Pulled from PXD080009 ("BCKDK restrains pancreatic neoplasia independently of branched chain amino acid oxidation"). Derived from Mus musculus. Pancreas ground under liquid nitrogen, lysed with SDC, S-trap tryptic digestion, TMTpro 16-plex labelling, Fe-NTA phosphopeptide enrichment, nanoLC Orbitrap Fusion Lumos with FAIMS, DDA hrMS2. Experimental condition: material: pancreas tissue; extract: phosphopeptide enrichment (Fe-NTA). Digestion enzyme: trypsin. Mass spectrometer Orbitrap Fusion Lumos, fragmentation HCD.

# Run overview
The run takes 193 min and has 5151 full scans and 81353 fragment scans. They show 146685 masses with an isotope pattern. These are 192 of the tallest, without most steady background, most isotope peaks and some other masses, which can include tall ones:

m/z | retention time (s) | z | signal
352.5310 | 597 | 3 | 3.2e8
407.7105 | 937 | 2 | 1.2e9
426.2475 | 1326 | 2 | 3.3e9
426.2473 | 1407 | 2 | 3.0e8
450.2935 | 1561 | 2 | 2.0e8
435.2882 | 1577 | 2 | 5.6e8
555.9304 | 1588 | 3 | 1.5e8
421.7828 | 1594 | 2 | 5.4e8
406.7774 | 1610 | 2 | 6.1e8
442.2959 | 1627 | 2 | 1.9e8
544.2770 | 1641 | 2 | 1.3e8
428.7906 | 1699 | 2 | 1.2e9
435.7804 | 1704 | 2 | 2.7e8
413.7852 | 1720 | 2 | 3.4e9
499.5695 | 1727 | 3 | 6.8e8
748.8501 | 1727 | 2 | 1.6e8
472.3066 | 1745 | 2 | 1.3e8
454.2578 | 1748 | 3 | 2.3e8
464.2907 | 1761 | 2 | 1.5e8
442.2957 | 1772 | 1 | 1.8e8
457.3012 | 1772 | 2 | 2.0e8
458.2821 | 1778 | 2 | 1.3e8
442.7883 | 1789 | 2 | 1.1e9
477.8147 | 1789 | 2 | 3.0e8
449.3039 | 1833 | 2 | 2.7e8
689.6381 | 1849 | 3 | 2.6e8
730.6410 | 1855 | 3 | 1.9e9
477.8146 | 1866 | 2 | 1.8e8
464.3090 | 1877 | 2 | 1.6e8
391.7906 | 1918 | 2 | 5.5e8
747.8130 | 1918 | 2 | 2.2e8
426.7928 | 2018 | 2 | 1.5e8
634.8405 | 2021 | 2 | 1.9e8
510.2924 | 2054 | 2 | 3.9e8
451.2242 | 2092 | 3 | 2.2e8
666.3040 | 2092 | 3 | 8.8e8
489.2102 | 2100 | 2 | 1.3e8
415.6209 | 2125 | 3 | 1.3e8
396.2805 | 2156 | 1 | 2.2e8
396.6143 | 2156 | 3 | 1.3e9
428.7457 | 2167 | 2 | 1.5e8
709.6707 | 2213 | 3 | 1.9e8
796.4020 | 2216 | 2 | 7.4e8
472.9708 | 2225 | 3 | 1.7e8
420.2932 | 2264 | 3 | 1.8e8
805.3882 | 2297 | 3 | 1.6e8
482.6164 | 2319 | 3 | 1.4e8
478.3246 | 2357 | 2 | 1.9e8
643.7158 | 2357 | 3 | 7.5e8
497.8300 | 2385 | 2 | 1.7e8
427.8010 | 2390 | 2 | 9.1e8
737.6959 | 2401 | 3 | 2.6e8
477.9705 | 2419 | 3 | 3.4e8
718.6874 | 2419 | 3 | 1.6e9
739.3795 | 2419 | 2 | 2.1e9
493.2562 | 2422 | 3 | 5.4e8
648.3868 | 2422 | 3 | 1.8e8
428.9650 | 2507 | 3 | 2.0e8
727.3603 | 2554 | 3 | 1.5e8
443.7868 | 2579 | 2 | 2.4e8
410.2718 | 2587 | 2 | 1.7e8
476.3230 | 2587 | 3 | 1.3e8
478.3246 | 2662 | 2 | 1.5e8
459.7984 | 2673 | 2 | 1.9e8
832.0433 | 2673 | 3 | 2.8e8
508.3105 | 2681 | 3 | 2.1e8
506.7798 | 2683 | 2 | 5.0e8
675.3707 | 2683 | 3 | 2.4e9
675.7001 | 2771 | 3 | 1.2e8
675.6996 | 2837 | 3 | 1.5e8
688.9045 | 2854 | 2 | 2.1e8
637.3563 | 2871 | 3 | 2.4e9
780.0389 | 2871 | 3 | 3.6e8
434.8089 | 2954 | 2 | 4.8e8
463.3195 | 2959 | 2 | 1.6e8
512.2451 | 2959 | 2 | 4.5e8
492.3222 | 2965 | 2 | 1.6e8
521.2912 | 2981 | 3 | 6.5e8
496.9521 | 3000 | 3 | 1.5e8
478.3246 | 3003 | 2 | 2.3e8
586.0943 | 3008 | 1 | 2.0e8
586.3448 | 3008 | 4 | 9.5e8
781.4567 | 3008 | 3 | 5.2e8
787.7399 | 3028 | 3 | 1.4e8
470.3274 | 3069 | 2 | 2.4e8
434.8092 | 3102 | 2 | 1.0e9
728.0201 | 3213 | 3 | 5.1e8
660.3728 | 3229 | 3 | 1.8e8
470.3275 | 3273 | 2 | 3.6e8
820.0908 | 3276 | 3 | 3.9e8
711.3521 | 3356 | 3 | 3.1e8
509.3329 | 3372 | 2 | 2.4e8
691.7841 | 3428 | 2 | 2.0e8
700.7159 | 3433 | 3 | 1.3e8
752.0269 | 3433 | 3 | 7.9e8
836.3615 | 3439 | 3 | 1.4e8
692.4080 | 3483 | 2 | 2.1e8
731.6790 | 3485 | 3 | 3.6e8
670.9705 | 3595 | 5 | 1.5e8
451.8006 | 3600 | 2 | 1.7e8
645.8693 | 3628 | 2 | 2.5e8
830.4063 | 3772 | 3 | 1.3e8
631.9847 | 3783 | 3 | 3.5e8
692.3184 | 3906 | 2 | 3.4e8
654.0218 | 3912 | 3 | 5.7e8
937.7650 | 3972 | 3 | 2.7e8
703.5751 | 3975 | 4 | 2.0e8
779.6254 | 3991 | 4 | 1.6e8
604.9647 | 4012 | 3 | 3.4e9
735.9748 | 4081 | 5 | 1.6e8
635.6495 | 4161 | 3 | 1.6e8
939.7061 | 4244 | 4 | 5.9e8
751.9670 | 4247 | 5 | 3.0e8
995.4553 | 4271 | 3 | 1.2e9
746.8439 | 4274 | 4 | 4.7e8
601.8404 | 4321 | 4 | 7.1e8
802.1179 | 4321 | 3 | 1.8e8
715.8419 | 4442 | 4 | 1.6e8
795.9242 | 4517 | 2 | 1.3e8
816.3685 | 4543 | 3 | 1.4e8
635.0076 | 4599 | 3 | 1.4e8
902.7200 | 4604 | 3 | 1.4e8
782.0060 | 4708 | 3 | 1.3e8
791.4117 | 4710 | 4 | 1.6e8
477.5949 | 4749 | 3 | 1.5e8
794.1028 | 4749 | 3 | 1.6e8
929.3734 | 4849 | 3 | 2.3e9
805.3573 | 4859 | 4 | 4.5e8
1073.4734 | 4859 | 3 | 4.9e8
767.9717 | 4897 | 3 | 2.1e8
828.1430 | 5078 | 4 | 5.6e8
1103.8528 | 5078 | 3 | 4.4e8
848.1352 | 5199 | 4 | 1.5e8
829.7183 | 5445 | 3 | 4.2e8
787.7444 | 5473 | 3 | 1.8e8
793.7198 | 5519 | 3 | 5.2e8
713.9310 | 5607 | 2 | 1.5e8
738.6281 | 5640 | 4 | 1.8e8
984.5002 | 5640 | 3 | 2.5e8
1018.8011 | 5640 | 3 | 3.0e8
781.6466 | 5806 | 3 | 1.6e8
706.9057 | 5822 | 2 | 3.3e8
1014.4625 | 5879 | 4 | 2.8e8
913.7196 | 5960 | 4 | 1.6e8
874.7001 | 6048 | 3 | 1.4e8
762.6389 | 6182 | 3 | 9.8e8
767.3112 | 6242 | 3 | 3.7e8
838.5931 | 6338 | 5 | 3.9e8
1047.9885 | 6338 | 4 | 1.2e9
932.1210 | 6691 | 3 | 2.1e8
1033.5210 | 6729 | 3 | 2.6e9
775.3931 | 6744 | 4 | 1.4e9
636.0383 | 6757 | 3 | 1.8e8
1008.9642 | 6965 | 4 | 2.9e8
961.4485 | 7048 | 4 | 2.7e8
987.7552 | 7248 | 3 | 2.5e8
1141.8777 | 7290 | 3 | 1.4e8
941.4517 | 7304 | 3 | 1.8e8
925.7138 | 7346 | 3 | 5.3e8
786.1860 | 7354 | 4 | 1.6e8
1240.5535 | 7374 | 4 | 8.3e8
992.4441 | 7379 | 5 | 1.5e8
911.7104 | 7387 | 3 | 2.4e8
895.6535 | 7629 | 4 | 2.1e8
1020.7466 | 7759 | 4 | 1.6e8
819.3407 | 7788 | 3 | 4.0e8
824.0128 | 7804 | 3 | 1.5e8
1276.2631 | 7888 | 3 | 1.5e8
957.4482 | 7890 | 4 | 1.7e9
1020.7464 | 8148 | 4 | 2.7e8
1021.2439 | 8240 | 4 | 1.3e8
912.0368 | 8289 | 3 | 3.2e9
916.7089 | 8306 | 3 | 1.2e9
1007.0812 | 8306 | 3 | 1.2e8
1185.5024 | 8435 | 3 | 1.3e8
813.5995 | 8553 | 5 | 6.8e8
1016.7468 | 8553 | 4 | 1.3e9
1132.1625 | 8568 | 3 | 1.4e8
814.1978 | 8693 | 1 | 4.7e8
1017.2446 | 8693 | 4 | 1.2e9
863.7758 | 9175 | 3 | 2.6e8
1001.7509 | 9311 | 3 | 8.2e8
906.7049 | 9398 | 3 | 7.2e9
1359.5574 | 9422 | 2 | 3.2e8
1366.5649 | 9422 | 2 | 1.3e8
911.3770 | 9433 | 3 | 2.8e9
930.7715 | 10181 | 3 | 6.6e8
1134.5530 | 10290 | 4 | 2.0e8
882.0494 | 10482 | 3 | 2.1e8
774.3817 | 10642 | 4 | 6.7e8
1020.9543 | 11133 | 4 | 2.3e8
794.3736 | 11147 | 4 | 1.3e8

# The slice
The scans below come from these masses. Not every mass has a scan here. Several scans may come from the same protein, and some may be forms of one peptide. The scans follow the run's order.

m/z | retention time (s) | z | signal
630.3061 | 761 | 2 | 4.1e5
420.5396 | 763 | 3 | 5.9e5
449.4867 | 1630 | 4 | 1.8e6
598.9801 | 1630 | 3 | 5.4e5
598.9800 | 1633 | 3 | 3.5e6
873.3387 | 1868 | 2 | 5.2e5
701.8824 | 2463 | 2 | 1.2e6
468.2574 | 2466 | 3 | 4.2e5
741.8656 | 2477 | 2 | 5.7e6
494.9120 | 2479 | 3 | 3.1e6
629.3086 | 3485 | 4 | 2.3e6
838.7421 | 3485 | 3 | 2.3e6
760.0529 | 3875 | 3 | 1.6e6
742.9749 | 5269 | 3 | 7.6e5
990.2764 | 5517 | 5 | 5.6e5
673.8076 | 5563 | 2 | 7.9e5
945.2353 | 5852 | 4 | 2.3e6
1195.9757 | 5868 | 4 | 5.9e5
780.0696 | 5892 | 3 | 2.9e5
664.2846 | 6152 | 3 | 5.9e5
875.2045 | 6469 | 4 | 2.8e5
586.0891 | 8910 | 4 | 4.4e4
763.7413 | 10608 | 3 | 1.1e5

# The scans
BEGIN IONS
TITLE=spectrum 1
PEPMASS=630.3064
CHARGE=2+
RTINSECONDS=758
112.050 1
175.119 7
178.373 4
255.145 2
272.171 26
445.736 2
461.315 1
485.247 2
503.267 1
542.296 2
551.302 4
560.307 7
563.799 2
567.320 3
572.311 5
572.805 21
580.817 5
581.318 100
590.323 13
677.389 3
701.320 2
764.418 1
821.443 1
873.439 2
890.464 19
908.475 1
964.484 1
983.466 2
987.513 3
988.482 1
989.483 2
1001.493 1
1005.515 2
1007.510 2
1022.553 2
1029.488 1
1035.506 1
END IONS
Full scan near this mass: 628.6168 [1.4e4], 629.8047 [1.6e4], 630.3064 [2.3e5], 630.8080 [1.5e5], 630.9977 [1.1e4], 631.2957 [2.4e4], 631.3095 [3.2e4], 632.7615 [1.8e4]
Interpreted peaks:
175.119,y1 +R
272.171,y2 +P
461.315,b1 +(tmtpro)-R
677.389,b3 +SE
764.418,b4 +S
821.443,b5 +G
255.145,y2-NH3
485.247,y5-H3PO4
701.320,y7-H3PO4
890.464,b6-H3PO4
445.736,b6-H3PO4^2
987.513,b7-H3PO4
581.318,precursor-H3PO4^2
Peptide: (tmtpro)-RSESGS(ph)PR
Posterior probability: 99%
Protein: MKIAA3013 protein (Scaf11, Q6ZPE9)

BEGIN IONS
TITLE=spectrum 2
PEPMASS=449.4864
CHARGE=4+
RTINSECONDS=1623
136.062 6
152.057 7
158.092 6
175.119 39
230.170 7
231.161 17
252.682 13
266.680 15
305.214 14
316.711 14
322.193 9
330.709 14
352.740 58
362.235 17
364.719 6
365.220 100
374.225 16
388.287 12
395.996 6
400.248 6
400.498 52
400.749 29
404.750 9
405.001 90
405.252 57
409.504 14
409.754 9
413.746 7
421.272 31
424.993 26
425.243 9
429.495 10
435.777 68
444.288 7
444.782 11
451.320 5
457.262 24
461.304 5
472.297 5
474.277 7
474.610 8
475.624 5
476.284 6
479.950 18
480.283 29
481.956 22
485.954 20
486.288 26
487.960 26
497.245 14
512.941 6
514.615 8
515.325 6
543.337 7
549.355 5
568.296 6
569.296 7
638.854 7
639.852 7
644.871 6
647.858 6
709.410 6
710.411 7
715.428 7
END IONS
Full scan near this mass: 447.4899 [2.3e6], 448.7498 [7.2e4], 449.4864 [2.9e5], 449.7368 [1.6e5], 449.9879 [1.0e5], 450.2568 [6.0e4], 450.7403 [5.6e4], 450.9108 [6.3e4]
Interpreted peaks:
175.119,y1 +R
352.740,y3^2 +PK(tmtpro)
231.161,b1^2 +(tmtpro)-R
266.680,b2^2 +A
330.709,b3^2 +Q
158.092,y1-NH3
435.777,y5-H3PO4^2
515.325,b2-NH3
322.193,b3-NH3^2
365.220,b4-H3PO4^2
413.746,b5-H3PO4^2
497.245,b6-H3PO4^2
424.993,precursor-H3PO4^4
305.214,intact tag
425.243,precursor-H3PO4^4+i
Peptide: (tmtpro)-RAQS(ph)PS(ph)PK(tmtpro)R
Posterior probability: 99%
Protein: MKIAA3013 protein (Scaf11, Q6ZPE9)

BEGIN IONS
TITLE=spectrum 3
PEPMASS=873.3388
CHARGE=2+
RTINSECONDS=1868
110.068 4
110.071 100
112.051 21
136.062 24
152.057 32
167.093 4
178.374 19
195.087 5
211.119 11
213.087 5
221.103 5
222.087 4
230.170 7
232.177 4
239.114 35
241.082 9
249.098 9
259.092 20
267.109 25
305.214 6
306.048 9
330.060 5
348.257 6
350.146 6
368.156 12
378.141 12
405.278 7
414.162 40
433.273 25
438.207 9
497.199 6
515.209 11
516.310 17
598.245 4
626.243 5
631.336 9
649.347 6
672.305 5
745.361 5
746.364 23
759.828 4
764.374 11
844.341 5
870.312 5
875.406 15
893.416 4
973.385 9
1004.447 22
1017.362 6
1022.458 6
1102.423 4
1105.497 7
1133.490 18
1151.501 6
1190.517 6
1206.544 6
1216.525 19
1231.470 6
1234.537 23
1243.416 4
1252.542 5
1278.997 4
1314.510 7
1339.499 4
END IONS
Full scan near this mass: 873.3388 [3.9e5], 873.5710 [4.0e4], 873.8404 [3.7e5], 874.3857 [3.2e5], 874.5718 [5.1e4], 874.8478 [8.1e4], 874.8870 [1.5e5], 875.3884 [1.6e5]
Interpreted peaks:
414.162,y3 +HEE
515.209,y4 +T
1017.362,y8
433.273,b1 +(tmtpro)-Q
844.341,b4 +T(ph)DD
973.385,b5 +E
1102.423,b6 +E
1231.470,b7 +E
259.092,y2-H2O
497.199,y4-H2O
626.243,y5-H2O
516.310,b2-H3PO4
631.336,b3-H3PO4
746.364,b4-H3PO4
875.406,b5-H3PO4
1004.447,b6-H3PO4
1133.490,b7-H3PO4
1234.537,b8-H3PO4
1314.510,b8-H2O
405.278,a1
211.119,int TH-CO
221.103,int TH-H2O
239.114,int TH
249.098,int HE-H2O
267.109,int HE
350.146,int ETH-H2O
368.156,int ETH
110.071,imm H
305.214,intact tag
Peptide: (tmtpro)-QT(ph)DDEEETHEE
Posterior probability: 99%
Protein: KxDL motif-containing protein 1 (Kxd1, Q80XH1)

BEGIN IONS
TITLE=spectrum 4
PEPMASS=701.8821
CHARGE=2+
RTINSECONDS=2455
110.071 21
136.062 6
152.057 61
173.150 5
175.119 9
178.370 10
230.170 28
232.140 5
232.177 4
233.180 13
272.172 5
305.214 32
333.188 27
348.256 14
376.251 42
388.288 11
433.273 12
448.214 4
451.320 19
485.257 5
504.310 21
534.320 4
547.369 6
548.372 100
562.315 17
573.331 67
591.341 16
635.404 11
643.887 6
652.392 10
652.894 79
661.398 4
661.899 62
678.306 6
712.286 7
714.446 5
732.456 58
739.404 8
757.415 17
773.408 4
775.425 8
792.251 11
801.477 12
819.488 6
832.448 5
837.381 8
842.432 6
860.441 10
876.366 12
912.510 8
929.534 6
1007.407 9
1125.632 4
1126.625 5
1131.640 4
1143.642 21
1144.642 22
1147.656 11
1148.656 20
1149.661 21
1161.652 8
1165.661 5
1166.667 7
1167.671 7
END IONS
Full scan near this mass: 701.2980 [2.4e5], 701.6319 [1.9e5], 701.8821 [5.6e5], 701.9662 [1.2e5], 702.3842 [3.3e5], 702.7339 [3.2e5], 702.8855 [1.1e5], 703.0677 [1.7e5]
Interpreted peaks:
451.320,y1 +K(tmtpro)
548.372,y2 +P
635.404,y3 +S
732.456,y4 +P
376.251,b1 +(tmtpro)-A
504.310,b2 +Q
714.446,y4-H2O
801.477,y5-H3PO4
929.534,y6-H3PO4
573.331,b3-H3PO4
757.415,b5-H3PO4
837.381,b5-H2O
348.256,a1
652.894,precursor-H3PO4^2
305.214,intact tag
Peptide: (tmtpro)-AQS(ph)PSPK(tmtpro)
Posterior probability: 99%
Protein: MKIAA3013 protein (Scaf11, Q6ZPE9)

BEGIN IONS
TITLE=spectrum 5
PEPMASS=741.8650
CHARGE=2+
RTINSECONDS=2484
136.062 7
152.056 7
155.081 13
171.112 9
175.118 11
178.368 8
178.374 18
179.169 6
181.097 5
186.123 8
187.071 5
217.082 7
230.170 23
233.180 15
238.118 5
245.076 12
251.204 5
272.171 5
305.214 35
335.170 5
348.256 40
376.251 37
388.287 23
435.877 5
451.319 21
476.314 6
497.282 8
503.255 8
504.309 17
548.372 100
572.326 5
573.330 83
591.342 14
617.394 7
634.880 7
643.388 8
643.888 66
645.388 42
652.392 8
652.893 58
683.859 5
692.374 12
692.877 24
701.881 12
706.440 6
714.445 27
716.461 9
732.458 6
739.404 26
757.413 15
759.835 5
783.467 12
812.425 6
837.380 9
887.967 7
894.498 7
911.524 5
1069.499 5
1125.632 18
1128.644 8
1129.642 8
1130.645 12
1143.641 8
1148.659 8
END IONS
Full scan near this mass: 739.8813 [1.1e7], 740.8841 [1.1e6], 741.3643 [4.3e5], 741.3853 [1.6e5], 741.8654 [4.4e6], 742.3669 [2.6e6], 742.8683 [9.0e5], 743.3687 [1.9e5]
Against scan 4, this peptide measures about 79.97 Da heavier. The peaks in common include scan 4's b1, b2, y1 and y2. Moved by the same mass: that scan's y4 to 812.425.
Interpreted peaks:
451.319,y1 +K(tmtpro)
548.372,y2 +P
812.425,y4 +PS(ph)
376.251,b1 +(tmtpro)-A
504.309,b2 +Q
617.394,y3-H3PO4
714.445,y4-H3PO4
573.330,b3-H3PO4
837.380,b5-H3PO4
348.256,a1
476.314,a2
692.877,precursor-H3PO4^2
305.214,intact tag
Peptide: (tmtpro)-AQS(ph)PS(ph)PK(tmtpro)
Posterior probability: 99%
Protein: MKIAA3013 protein (Scaf11, Q6ZPE9)

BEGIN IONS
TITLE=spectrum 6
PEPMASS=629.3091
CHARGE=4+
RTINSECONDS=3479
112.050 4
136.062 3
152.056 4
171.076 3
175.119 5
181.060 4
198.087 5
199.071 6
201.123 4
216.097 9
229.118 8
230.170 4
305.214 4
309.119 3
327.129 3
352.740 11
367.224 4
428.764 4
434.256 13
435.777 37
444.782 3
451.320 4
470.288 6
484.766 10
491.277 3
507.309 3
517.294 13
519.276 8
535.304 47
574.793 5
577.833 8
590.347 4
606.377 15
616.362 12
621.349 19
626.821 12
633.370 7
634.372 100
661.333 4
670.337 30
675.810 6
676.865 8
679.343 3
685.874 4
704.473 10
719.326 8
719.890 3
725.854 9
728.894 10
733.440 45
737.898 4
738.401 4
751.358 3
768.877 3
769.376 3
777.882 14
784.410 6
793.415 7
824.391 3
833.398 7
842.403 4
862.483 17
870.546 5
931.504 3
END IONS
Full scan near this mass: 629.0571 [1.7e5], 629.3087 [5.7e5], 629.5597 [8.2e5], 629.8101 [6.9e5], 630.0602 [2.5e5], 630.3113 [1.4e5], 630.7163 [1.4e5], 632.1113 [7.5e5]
Interpreted peaks:
175.119,y1 +R
704.473,y3 +PK(tmtpro)
352.740,y3^2
484.766,y5^2 +PS(ph)
675.810,y8^2 +SQS(ph)
719.326,y9^2 +S
434.256,b1 +(tmtpro)-E
535.304,b2 +T
634.372,b3 +V
733.440,b4 +V
862.483,b5 +E
870.546,y5-H3PO4
435.777,y5-H3PO4^2
519.276,y6-H3PO4^2
626.821,y8-H3PO4^2
670.337,y9-H3PO4^2
777.882,y11-H3PO4^2
842.403,y12-H3PO4^2
517.294,b2-H2O
616.362,b3-H2O
931.504,b6-H2O
507.309,a2
606.377,a3
198.087,int SQ-H2O
201.123,int TV
216.097,int SQ
229.118,int VE
305.214,intact tag
Peptide: (tmtpro)-ETVVESQSSQS(ph)PS(ph)PK(tmtpro)R
Posterior probability: 98%
Protein: MKIAA3013 protein (Scaf11, Q6ZPE9)

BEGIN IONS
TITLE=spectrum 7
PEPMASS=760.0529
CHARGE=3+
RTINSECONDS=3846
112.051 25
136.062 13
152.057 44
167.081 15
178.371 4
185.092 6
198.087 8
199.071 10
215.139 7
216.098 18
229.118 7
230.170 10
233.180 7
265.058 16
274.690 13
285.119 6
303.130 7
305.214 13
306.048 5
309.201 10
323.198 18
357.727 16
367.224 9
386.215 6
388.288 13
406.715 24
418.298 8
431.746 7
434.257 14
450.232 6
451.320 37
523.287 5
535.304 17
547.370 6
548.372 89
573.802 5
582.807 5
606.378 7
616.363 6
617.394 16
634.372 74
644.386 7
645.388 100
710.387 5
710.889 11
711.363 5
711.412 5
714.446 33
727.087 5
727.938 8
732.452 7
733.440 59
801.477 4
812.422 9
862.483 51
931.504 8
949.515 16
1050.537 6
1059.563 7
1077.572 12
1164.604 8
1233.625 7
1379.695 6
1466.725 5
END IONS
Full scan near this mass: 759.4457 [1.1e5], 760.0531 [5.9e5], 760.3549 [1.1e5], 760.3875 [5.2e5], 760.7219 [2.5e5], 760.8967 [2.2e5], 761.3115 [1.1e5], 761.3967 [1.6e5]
Compared with scan 6, the neutral mass is about 236.07 Da lighter. Shared peaks include scan 6's b1, b2, b3, b4 and b5.
Interpreted peaks:
451.320,y1 +K(tmtpro)
548.372,y2 +P
274.690,y2^2
812.422,y4 +PS(ph)
406.715,y4^2
450.232,y5^2 +S
434.257,b1 +(tmtpro)-E
535.304,b2 +T
634.372,b3 +V
733.440,b4 +V
862.483,b5 +E
949.515,b6 +S
1077.572,b7 +Q
1164.604,b8 +S
1379.695,b10 +SQ
1466.725,b11 +S
617.394,y3-H3PO4
309.201,y3-H3PO4^2
714.446,y4-H3PO4
357.727,y4-H3PO4^2
801.477,y5-H3PO4
616.363,b3-H2O
931.504,b6-H2O
1059.563,b7-H2O
1233.625,b9-H2O
606.378,a3
167.081,int SP-H2O
185.092,int SP
198.087,int SQ-H2O
216.098,int SQ
229.118,int VE
265.058,int PS(ph)
285.119,int SQS-H2O
303.130,int SQS
305.214,intact tag
Peptide: (tmtpro)-ETVVESQSSQSPS(ph)PK(tmtpro)
Posterior probability: 99%
Protein: MKIAA3013 protein (Scaf11, Q6ZPE9)

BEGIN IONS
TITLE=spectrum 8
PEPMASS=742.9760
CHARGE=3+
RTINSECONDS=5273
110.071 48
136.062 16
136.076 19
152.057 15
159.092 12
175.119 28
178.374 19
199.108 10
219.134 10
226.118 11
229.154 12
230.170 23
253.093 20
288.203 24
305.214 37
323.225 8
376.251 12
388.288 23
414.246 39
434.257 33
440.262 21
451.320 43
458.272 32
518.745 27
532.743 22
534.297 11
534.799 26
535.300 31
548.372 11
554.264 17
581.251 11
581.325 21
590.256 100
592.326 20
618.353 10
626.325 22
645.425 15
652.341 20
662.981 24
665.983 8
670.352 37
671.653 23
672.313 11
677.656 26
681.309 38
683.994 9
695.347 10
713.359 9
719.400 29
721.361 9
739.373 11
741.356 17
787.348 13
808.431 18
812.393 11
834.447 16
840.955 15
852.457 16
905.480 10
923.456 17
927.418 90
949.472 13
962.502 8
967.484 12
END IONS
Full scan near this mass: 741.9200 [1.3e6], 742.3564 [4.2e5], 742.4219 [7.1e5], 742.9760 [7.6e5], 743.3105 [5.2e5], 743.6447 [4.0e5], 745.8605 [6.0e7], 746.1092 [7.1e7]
Interpreted peaks:
175.119,y1 +R
288.203,y2 +L
434.257,b1 +(tmtpro)-E
581.325,b2 +F
741.356,b3 +C(cam)
812.393,b4 +A
927.418,b5 +D
532.743,b6^2 +H
590.256,b7^2 +D
458.272,y4-H3PO4
670.352,y6-H3PO4
581.251,b7-H2O^2
681.309,b9-H3PO4^2
787.348,b11-H3PO4^2
713.359,a3
110.071,imm H
305.214,intact tag
Peptide: (tmtpro)-EFC(cam)ADHDIS(ph)PDTS(ph)LR
Posterior probability: 80%
Other contenders: (tmtpro)-EFC(cam)ADHDIS(ph)PDT(ph)SLR [20%]
Protein: MKIAA3013 protein (Scaf11, Q6ZPE9)

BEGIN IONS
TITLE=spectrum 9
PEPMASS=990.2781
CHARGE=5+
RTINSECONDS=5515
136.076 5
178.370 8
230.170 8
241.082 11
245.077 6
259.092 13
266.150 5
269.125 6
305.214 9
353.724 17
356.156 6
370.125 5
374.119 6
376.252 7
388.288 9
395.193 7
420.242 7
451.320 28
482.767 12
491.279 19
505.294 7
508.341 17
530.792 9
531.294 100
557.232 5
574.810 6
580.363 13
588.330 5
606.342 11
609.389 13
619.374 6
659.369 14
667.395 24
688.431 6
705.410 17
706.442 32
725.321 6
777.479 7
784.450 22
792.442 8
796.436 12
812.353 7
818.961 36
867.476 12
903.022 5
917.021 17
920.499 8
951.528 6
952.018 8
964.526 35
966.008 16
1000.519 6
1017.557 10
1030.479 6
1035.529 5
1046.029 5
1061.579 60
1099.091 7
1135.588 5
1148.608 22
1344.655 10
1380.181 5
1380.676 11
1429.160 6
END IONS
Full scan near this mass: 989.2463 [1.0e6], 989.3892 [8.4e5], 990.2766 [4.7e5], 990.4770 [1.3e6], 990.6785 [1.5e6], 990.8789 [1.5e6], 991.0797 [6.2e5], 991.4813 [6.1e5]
Interpreted peaks:
451.320,y1 +K(tmtpro)
580.363,y2 +E
667.395,y3 +S
796.436,y4 +E
867.476,y5 +A
964.526,y6 +P
482.767,y6^2
1061.579,y7 +P
531.294,y7^2
1148.608,y8 +S
574.810,y8^2
1046.029,y18^2
376.252,b1 +(tmtpro)-A
505.294,b2 +E
606.342,b3 +T
705.410,b4 +V
792.442,b5 +S
920.499,b6 +Q
1135.588,b8 +SQ
784.450,b9^2 +K(tmtpro)
966.008,b12^2 +S(ph)PV
1429.160,b20^2
588.330,b3-H2O
818.961,b10-H3PO4^2
917.021,b12-H3PO4^2
1000.519,b13-H2O^2
1017.557,b14-H3PO4^2
1099.091,b15-H3PO4^2
1344.655,b19-H3PO4^2
1380.181,b20-H3PO4^2
266.150,int PPA
269.125,int PGN
356.156,int PGNS
395.193,int PPAE
557.232,int PGNSNS
136.076,imm Y
305.214,intact tag
1380.676,b20-H3PO4^2+i
Peptide: (tmtpro)-AETVSQSQK(tmtpro)S(ph)PVSNYSEC(cam)DAPGNSNSSVSISPPAESEK(tmtpro)
Posterior probability: 98%
Protein: MKIAA3013 protein (Scaf11, Q6ZPE9)

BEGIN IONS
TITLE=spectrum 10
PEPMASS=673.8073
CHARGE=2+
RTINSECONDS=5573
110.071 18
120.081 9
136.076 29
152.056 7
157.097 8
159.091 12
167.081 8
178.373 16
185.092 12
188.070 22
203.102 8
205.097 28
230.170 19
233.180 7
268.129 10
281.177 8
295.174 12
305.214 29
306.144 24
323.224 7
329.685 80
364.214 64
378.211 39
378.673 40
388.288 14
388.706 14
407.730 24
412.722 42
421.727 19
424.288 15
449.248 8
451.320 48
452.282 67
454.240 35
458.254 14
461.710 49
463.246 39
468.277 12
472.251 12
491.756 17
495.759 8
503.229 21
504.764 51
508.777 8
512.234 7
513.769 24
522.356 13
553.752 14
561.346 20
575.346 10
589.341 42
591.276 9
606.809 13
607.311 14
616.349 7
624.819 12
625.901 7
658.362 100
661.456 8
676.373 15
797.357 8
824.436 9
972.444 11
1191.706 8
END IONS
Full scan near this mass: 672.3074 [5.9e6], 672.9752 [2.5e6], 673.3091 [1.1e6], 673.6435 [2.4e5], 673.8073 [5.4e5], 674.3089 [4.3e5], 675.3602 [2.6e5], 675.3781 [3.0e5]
Interpreted peaks:
205.097,y1 +W
306.144,y2 +T
591.276,y5 +PST
452.282,b1 +(tmtpro)-F
589.341,b2 +H
797.357,y7-H3PO4
658.362,b3-H3PO4
378.211,b4-H3PO4^2
421.727,b5-H3PO4^2
461.710,b5-H2O^2
472.251,b6-H3PO4^2
512.234,b6-H2O^2
424.288,a1
561.346,a2
624.819,precursor-H3PO4^2
110.071,imm H
120.081,imm F
159.091,imm W
305.214,intact tag
Peptide: (tmtpro)-FHS(ph)PSTTW
Posterior probability: 99%
Protein: MKIAA3013 protein (Scaf11, Q6ZPE9)

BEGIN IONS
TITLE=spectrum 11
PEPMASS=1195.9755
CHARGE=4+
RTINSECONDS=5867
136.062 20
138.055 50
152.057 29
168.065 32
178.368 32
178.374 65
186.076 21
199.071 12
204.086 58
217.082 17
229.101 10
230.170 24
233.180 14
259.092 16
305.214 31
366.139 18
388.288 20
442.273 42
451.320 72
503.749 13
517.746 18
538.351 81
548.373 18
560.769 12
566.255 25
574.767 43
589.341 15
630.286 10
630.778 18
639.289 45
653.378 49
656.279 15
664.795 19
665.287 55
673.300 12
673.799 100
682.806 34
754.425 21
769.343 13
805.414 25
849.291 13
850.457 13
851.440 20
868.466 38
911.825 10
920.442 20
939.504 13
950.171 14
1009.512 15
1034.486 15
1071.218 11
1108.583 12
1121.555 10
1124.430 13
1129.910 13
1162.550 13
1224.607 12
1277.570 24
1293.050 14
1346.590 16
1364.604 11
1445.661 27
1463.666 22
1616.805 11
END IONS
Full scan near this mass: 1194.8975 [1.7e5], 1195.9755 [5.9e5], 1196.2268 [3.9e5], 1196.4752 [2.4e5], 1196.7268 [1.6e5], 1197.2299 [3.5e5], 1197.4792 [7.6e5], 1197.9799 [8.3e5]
Interpreted peaks:
451.320,y1 +K(tmtpro)
538.351,y2 +S
653.378,y3 +D
754.425,y4 +T
868.466,y5 +N
939.504,y6 +A
442.273,b1 +(tmtpro)-H
589.341,b2 +F
805.414,b4 +SE
920.442,b5 +D
1034.486,b6 +N
517.746,b6^2
574.767,b7^2 +N
1277.570,b8 +E
639.289,b8^2
1364.604,b9 +S
682.806,b9^2
1463.666,b10 +V
850.457,y5-H2O
851.440,y5-NH3
1009.512,y7-NH3
1224.607,y9-H3PO4
566.255,b7-NH3^2
630.286,b8-H2O^2
630.778,b8-NH3^2
1346.590,b9-H2O
673.799,b9-H2O^2
1445.661,b10-H2O
199.071,int SE-H2O
217.082,int SE
229.101,int PM
305.214,intact tag
Peptide: (tmtpro)-HFSEDNNESVPMEC(cam)DSFC(cam)SDQNES(ph)EVES(ph)SANTDSK(tmtpro) via the M+1 peak
Posterior probability: 15%
Other contenders: (tmtpro)-HFSEDNNESVPMEC(cam)DS(ph)FC(cam)SDQNESEVES(ph)SANTDSK(tmtpro) via the M+1 peak [15%]; (tmtpro)-HFSEDNNESVPMEC(cam)DSFC(cam)S(ph)DQNESEVES(ph)SANTDSK(tmtpro) via the M+1 peak [10%]; (tmtpro)-HFSEDNNESVPMEC(cam)DS(ph)FC(cam)S(ph)DQNESEVESSANTDSK(tmtpro) via the M+1 peak [10%]; none of these [50%]
Protein: MKIAA3013 protein (Scaf11, Q6ZPE9), if the peptide is right

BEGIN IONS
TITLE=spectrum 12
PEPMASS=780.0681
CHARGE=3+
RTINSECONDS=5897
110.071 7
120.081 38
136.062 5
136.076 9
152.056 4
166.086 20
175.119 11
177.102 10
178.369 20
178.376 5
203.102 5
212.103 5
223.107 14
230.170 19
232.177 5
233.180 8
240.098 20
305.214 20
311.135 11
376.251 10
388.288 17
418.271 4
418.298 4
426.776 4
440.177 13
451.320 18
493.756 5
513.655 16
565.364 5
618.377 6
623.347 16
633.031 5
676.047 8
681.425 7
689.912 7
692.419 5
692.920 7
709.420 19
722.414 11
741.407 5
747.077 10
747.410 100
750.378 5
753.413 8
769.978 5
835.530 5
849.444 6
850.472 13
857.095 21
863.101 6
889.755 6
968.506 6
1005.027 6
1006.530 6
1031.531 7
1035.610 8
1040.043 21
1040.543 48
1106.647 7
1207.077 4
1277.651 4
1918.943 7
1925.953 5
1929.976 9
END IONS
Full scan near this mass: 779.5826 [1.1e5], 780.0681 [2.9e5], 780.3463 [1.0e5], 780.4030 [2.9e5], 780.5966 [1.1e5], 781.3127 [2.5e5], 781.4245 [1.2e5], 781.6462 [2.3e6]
Interpreted peaks:
175.119,y1 +R
835.530,y4 +EVK(tmtpro)
418.271,y4^2
1035.610,y6 +AE
1106.647,y7 +A
769.978,y8^2 +K(tmtpro)
240.098,b2-H3PO4
311.135,b3-H3PO4
440.177,b4-H3PO4
747.410,precursor-H3PO4^3
120.081,imm F
305.214,intact tag
Peptide: (ac)-S(ph)QAEFDK(tmtpro)AAEEVK(tmtpro)R
Posterior probability: 99%
Protein: Acyl-CoA-binding protein (Dbi, P31786)

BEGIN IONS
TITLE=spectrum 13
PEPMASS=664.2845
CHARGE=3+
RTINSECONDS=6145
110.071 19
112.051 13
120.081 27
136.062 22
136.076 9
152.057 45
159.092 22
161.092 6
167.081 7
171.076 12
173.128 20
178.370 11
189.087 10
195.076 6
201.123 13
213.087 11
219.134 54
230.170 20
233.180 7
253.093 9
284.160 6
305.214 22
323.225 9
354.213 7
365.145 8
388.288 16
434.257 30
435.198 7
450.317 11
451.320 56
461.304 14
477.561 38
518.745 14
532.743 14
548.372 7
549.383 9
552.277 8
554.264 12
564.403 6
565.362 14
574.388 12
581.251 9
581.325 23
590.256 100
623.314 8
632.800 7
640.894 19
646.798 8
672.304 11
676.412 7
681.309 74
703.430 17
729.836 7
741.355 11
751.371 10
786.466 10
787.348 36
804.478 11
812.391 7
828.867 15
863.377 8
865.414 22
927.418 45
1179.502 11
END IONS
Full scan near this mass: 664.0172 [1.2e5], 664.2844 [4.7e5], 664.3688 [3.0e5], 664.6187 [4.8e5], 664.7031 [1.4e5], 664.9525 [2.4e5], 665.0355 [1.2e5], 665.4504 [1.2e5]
Interpreted peaks:
219.134,y2 +SL
434.257,b1 +(tmtpro)-E
581.325,b2 +F
741.355,b3 +C(cam)
812.391,b4 +A
927.418,b5 +D
532.743,b6^2 +H
1179.502,b7 +D
590.256,b7^2
646.798,b8^2 +I
201.123,y2-H2O
581.251,b7-H2O^2
681.309,b9-H3PO4^2
729.836,b10-H3PO4^2
787.348,b11-H3PO4^2
161.092,int TS-CO
171.076,int TS-H2O
189.087,int TS
213.087,int PD
253.093,int DH
110.071,imm H
120.081,imm F
305.214,intact tag
Peptide: (tmtpro)-EFC(cam)ADHDIS(ph)PDTSL
Posterior probability: 99%
Protein: MKIAA3013 protein (Scaf11, Q6ZPE9)

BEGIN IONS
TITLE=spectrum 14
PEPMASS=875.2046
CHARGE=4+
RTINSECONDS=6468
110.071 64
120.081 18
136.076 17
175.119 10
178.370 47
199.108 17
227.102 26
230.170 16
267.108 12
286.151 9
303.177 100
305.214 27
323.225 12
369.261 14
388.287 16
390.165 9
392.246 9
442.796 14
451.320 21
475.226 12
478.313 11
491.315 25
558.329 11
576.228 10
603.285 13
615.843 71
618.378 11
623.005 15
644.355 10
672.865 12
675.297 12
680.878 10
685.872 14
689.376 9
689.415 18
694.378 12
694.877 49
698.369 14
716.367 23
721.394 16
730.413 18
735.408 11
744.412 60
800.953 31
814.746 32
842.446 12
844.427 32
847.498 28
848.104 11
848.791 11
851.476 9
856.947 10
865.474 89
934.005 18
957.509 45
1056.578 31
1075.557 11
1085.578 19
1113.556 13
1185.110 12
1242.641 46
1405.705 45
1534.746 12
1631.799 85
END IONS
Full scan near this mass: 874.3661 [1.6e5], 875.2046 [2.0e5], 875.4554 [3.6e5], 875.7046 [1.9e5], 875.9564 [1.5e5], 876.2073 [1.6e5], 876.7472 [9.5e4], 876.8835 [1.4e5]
Interpreted peaks:
175.119,y1 +R
303.177,y2 +Q
475.226,y4 +GD
603.285,y5 +Q
716.367,y6 +L
844.427,y7 +Q
957.509,y8 +I
1056.578,y9 +V
1242.641,y11 +GE
1405.705,y12 +Y
1534.746,y13 +E
1631.799,y14 +P
369.261,b1^2 +(tmtpro)-K(tmtpro)
442.796,b2^2 +F
478.313,b3^2 +A
558.329,b4^2 +C(cam)
615.843,b5^2 +N(deam)
644.355,b6^2 +G
694.877,b7^2 +T
744.412,b8^2 +V
800.953,b9^2 +I
865.474,b10^2 +E
934.005,b11^2 +H
623.005,b11^3
698.369,b13^3 +PE
814.746,b16^3 +YGE
286.151,y2-NH3
685.872,b7-H2O^2
735.408,b8-H2O^2
199.108,int PE-CO
227.102,int PE
267.108,int EH
390.165,int PEY
576.228,int PEYGE
675.297,int PEYGEV
110.071,imm H
120.081,imm F
136.076,imm Y
305.214,intact tag
Peptide: (tmtpro)-K(tmtpro)FAC(cam)N(deam)GTVIEHPEYGEVIQLQGDQR
Posterior probability: 99%
Protein: Eukaryotic translation initiation factor 1 (Eif1, P48024) (or a close relative)

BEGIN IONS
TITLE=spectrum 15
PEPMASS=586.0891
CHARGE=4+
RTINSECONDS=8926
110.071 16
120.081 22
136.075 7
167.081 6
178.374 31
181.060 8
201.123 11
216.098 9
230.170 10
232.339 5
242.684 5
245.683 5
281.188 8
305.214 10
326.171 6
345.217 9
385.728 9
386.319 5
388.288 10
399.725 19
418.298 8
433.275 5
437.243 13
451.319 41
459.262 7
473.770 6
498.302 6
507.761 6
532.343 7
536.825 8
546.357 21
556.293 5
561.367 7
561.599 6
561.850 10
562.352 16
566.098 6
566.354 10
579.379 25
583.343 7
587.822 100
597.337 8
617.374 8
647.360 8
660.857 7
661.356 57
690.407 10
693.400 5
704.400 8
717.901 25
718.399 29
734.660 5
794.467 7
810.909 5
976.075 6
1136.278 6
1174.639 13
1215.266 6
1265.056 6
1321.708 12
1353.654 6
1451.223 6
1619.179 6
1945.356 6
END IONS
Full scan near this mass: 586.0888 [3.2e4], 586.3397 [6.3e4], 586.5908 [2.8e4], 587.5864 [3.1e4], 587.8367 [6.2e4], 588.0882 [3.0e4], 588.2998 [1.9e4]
Interpreted peaks:
451.319,y1 +K(tmtpro)
579.379,y2 +Q
794.467,y4 +SQ
345.217,b3^2 +(tmtpro)-RLD
473.770,b5^2 +QE
1174.639,b7 +LD
587.822,b7^2
1321.708,b8 +F
661.356,b8^2
717.901,b9^2 +I
561.367,y2-H2O
562.352,y2-NH3
690.407,y3-NH3
201.123,int LS
216.098,int SQ
120.081,imm F
305.214,intact tag
718.399,b9^2+i
Peptide: (tmtpro)-RLDQELDFILSQQK(tmtpro)
Posterior probability: 99%
Protein: Nuclear pore glycoprotein p62 (Nup62, Q63850)

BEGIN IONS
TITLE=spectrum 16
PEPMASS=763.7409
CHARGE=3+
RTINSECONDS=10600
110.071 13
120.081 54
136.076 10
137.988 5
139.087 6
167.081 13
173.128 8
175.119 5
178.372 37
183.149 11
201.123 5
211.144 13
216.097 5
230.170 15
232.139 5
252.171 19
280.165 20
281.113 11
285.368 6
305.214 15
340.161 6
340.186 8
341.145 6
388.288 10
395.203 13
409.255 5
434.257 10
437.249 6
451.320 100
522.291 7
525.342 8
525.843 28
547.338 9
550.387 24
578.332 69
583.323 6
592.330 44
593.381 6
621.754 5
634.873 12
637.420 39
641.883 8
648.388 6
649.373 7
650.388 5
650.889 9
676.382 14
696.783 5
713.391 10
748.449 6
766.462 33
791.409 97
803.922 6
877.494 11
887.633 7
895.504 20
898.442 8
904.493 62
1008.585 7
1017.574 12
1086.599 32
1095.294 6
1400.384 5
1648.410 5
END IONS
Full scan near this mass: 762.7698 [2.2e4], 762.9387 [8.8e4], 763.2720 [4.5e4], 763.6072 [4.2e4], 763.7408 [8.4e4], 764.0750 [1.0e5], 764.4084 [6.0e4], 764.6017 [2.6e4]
Interpreted peaks:
451.320,y1 +K(tmtpro)
550.387,y2 +V
637.420,y3 +S
766.462,y4 +E
895.504,y5 +E
1008.585,y6 +L
434.257,b1 +(tmtpro)-E
547.338,b2 +L
676.382,b3 +E
791.409,b4 +D
904.493,b5 +L
1017.574,b6 +L
748.449,y4-H2O
877.494,y5-H2O
1086.599,b7-H3PO4
648.388,a3
183.149,int PL-CO
211.144,int PL
340.186,int PLE
305.214,intact tag
Peptide: (tmtpro)-ELEDLLS(ph)PLEESVK(tmtpro)
Posterior probability: 99%
Protein: Nuclear pore glycoprotein p62 (Nup62, Q63850)

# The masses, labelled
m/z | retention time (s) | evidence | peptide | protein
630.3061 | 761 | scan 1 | (tmtpro)-RSESGS(ph)PR | Scaf11
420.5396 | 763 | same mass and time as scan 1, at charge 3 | (tmtpro)-RSESGS(ph)PR | Scaf11
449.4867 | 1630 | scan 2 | (tmtpro)-RAQS(ph)PS(ph)PK(tmtpro)R | Scaf11
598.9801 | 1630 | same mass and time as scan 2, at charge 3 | (tmtpro)-RAQS(ph)PS(ph)PK(tmtpro)R | Scaf11
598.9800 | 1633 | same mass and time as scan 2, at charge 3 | (tmtpro)-RAQS(ph)PS(ph)PK(tmtpro)R | Scaf11
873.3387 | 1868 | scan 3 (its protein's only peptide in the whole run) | (tmtpro)-QT(ph)DDEEETHEE | Kxd1 (rests on one peptide)
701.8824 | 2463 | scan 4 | (tmtpro)-AQS(ph)PSPK(tmtpro) | Scaf11
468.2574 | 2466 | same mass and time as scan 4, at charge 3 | (tmtpro)-AQS(ph)PSPK(tmtpro) | Scaf11
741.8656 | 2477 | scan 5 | (tmtpro)-AQS(ph)PS(ph)PK(tmtpro) | Scaf11
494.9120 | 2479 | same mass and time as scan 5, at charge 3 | (tmtpro)-AQS(ph)PS(ph)PK(tmtpro) | Scaf11
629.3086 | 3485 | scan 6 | (tmtpro)-ETVVESQSSQS(ph)PS(ph)PK(tmtpro)R | Scaf11
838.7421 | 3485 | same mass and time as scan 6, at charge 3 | (tmtpro)-ETVVESQSSQS(ph)PS(ph)PK(tmtpro)R | Scaf11
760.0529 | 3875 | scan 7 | (tmtpro)-ETVVESQSSQSPS(ph)PK(tmtpro) | Scaf11
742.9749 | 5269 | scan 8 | (tmtpro)-EFC(cam)ADHDIS(ph)PDTS(ph)LR (site uncertain) | Scaf11
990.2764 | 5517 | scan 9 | (tmtpro)-AETVSQSQK(tmtpro)S(ph)PVSNYSEC(cam)DAPGNSNSSVSISPPAESEK(tmtpro) | Scaf11
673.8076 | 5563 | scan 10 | (tmtpro)-FHS(ph)PSTTW | Scaf11
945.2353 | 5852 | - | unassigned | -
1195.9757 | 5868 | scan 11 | (tmtpro)-HFSEDNNESVPMEC(cam)DSFC(cam)SDQNES(ph)EVES(ph)SANTDSK(tmtpro) via the M+1 peak (only a guess) | Scaf11, if the peptide is right
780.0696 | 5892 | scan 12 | (ac)-S(ph)QAEFDK(tmtpro)AAEEVK(tmtpro)R | Dbi
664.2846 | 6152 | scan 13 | (tmtpro)-EFC(cam)ADHDIS(ph)PDTSL | Scaf11
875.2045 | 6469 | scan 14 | (tmtpro)-K(tmtpro)FAC(cam)N(deam)GTVIEHPEYGEVIQLQGDQR | Eif1 (or a close relative)
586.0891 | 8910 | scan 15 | (tmtpro)-RLDQELDFILSQQK(tmtpro) | Nup62
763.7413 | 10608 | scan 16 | (tmtpro)-ELEDLLS(ph)PLEESVK(tmtpro) | Nup62

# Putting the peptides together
- Scans 1, 2, 4, 5, 6, 7, 8, 9, 10 and 13: 9 peptides of MKIAA3013 protein (Scaf11, Q6ZPE9). These scans cover residues 354-391, 517-531, 846-853, 865-889 and 927-934 of its 1461 residues. Scan 11 may belong here too.
- Scans 15 and 16: 2 peptides of Nuclear pore glycoprotein p62 (Nup62, Q63850). These scans cover residues 392-419 of its 526 residues.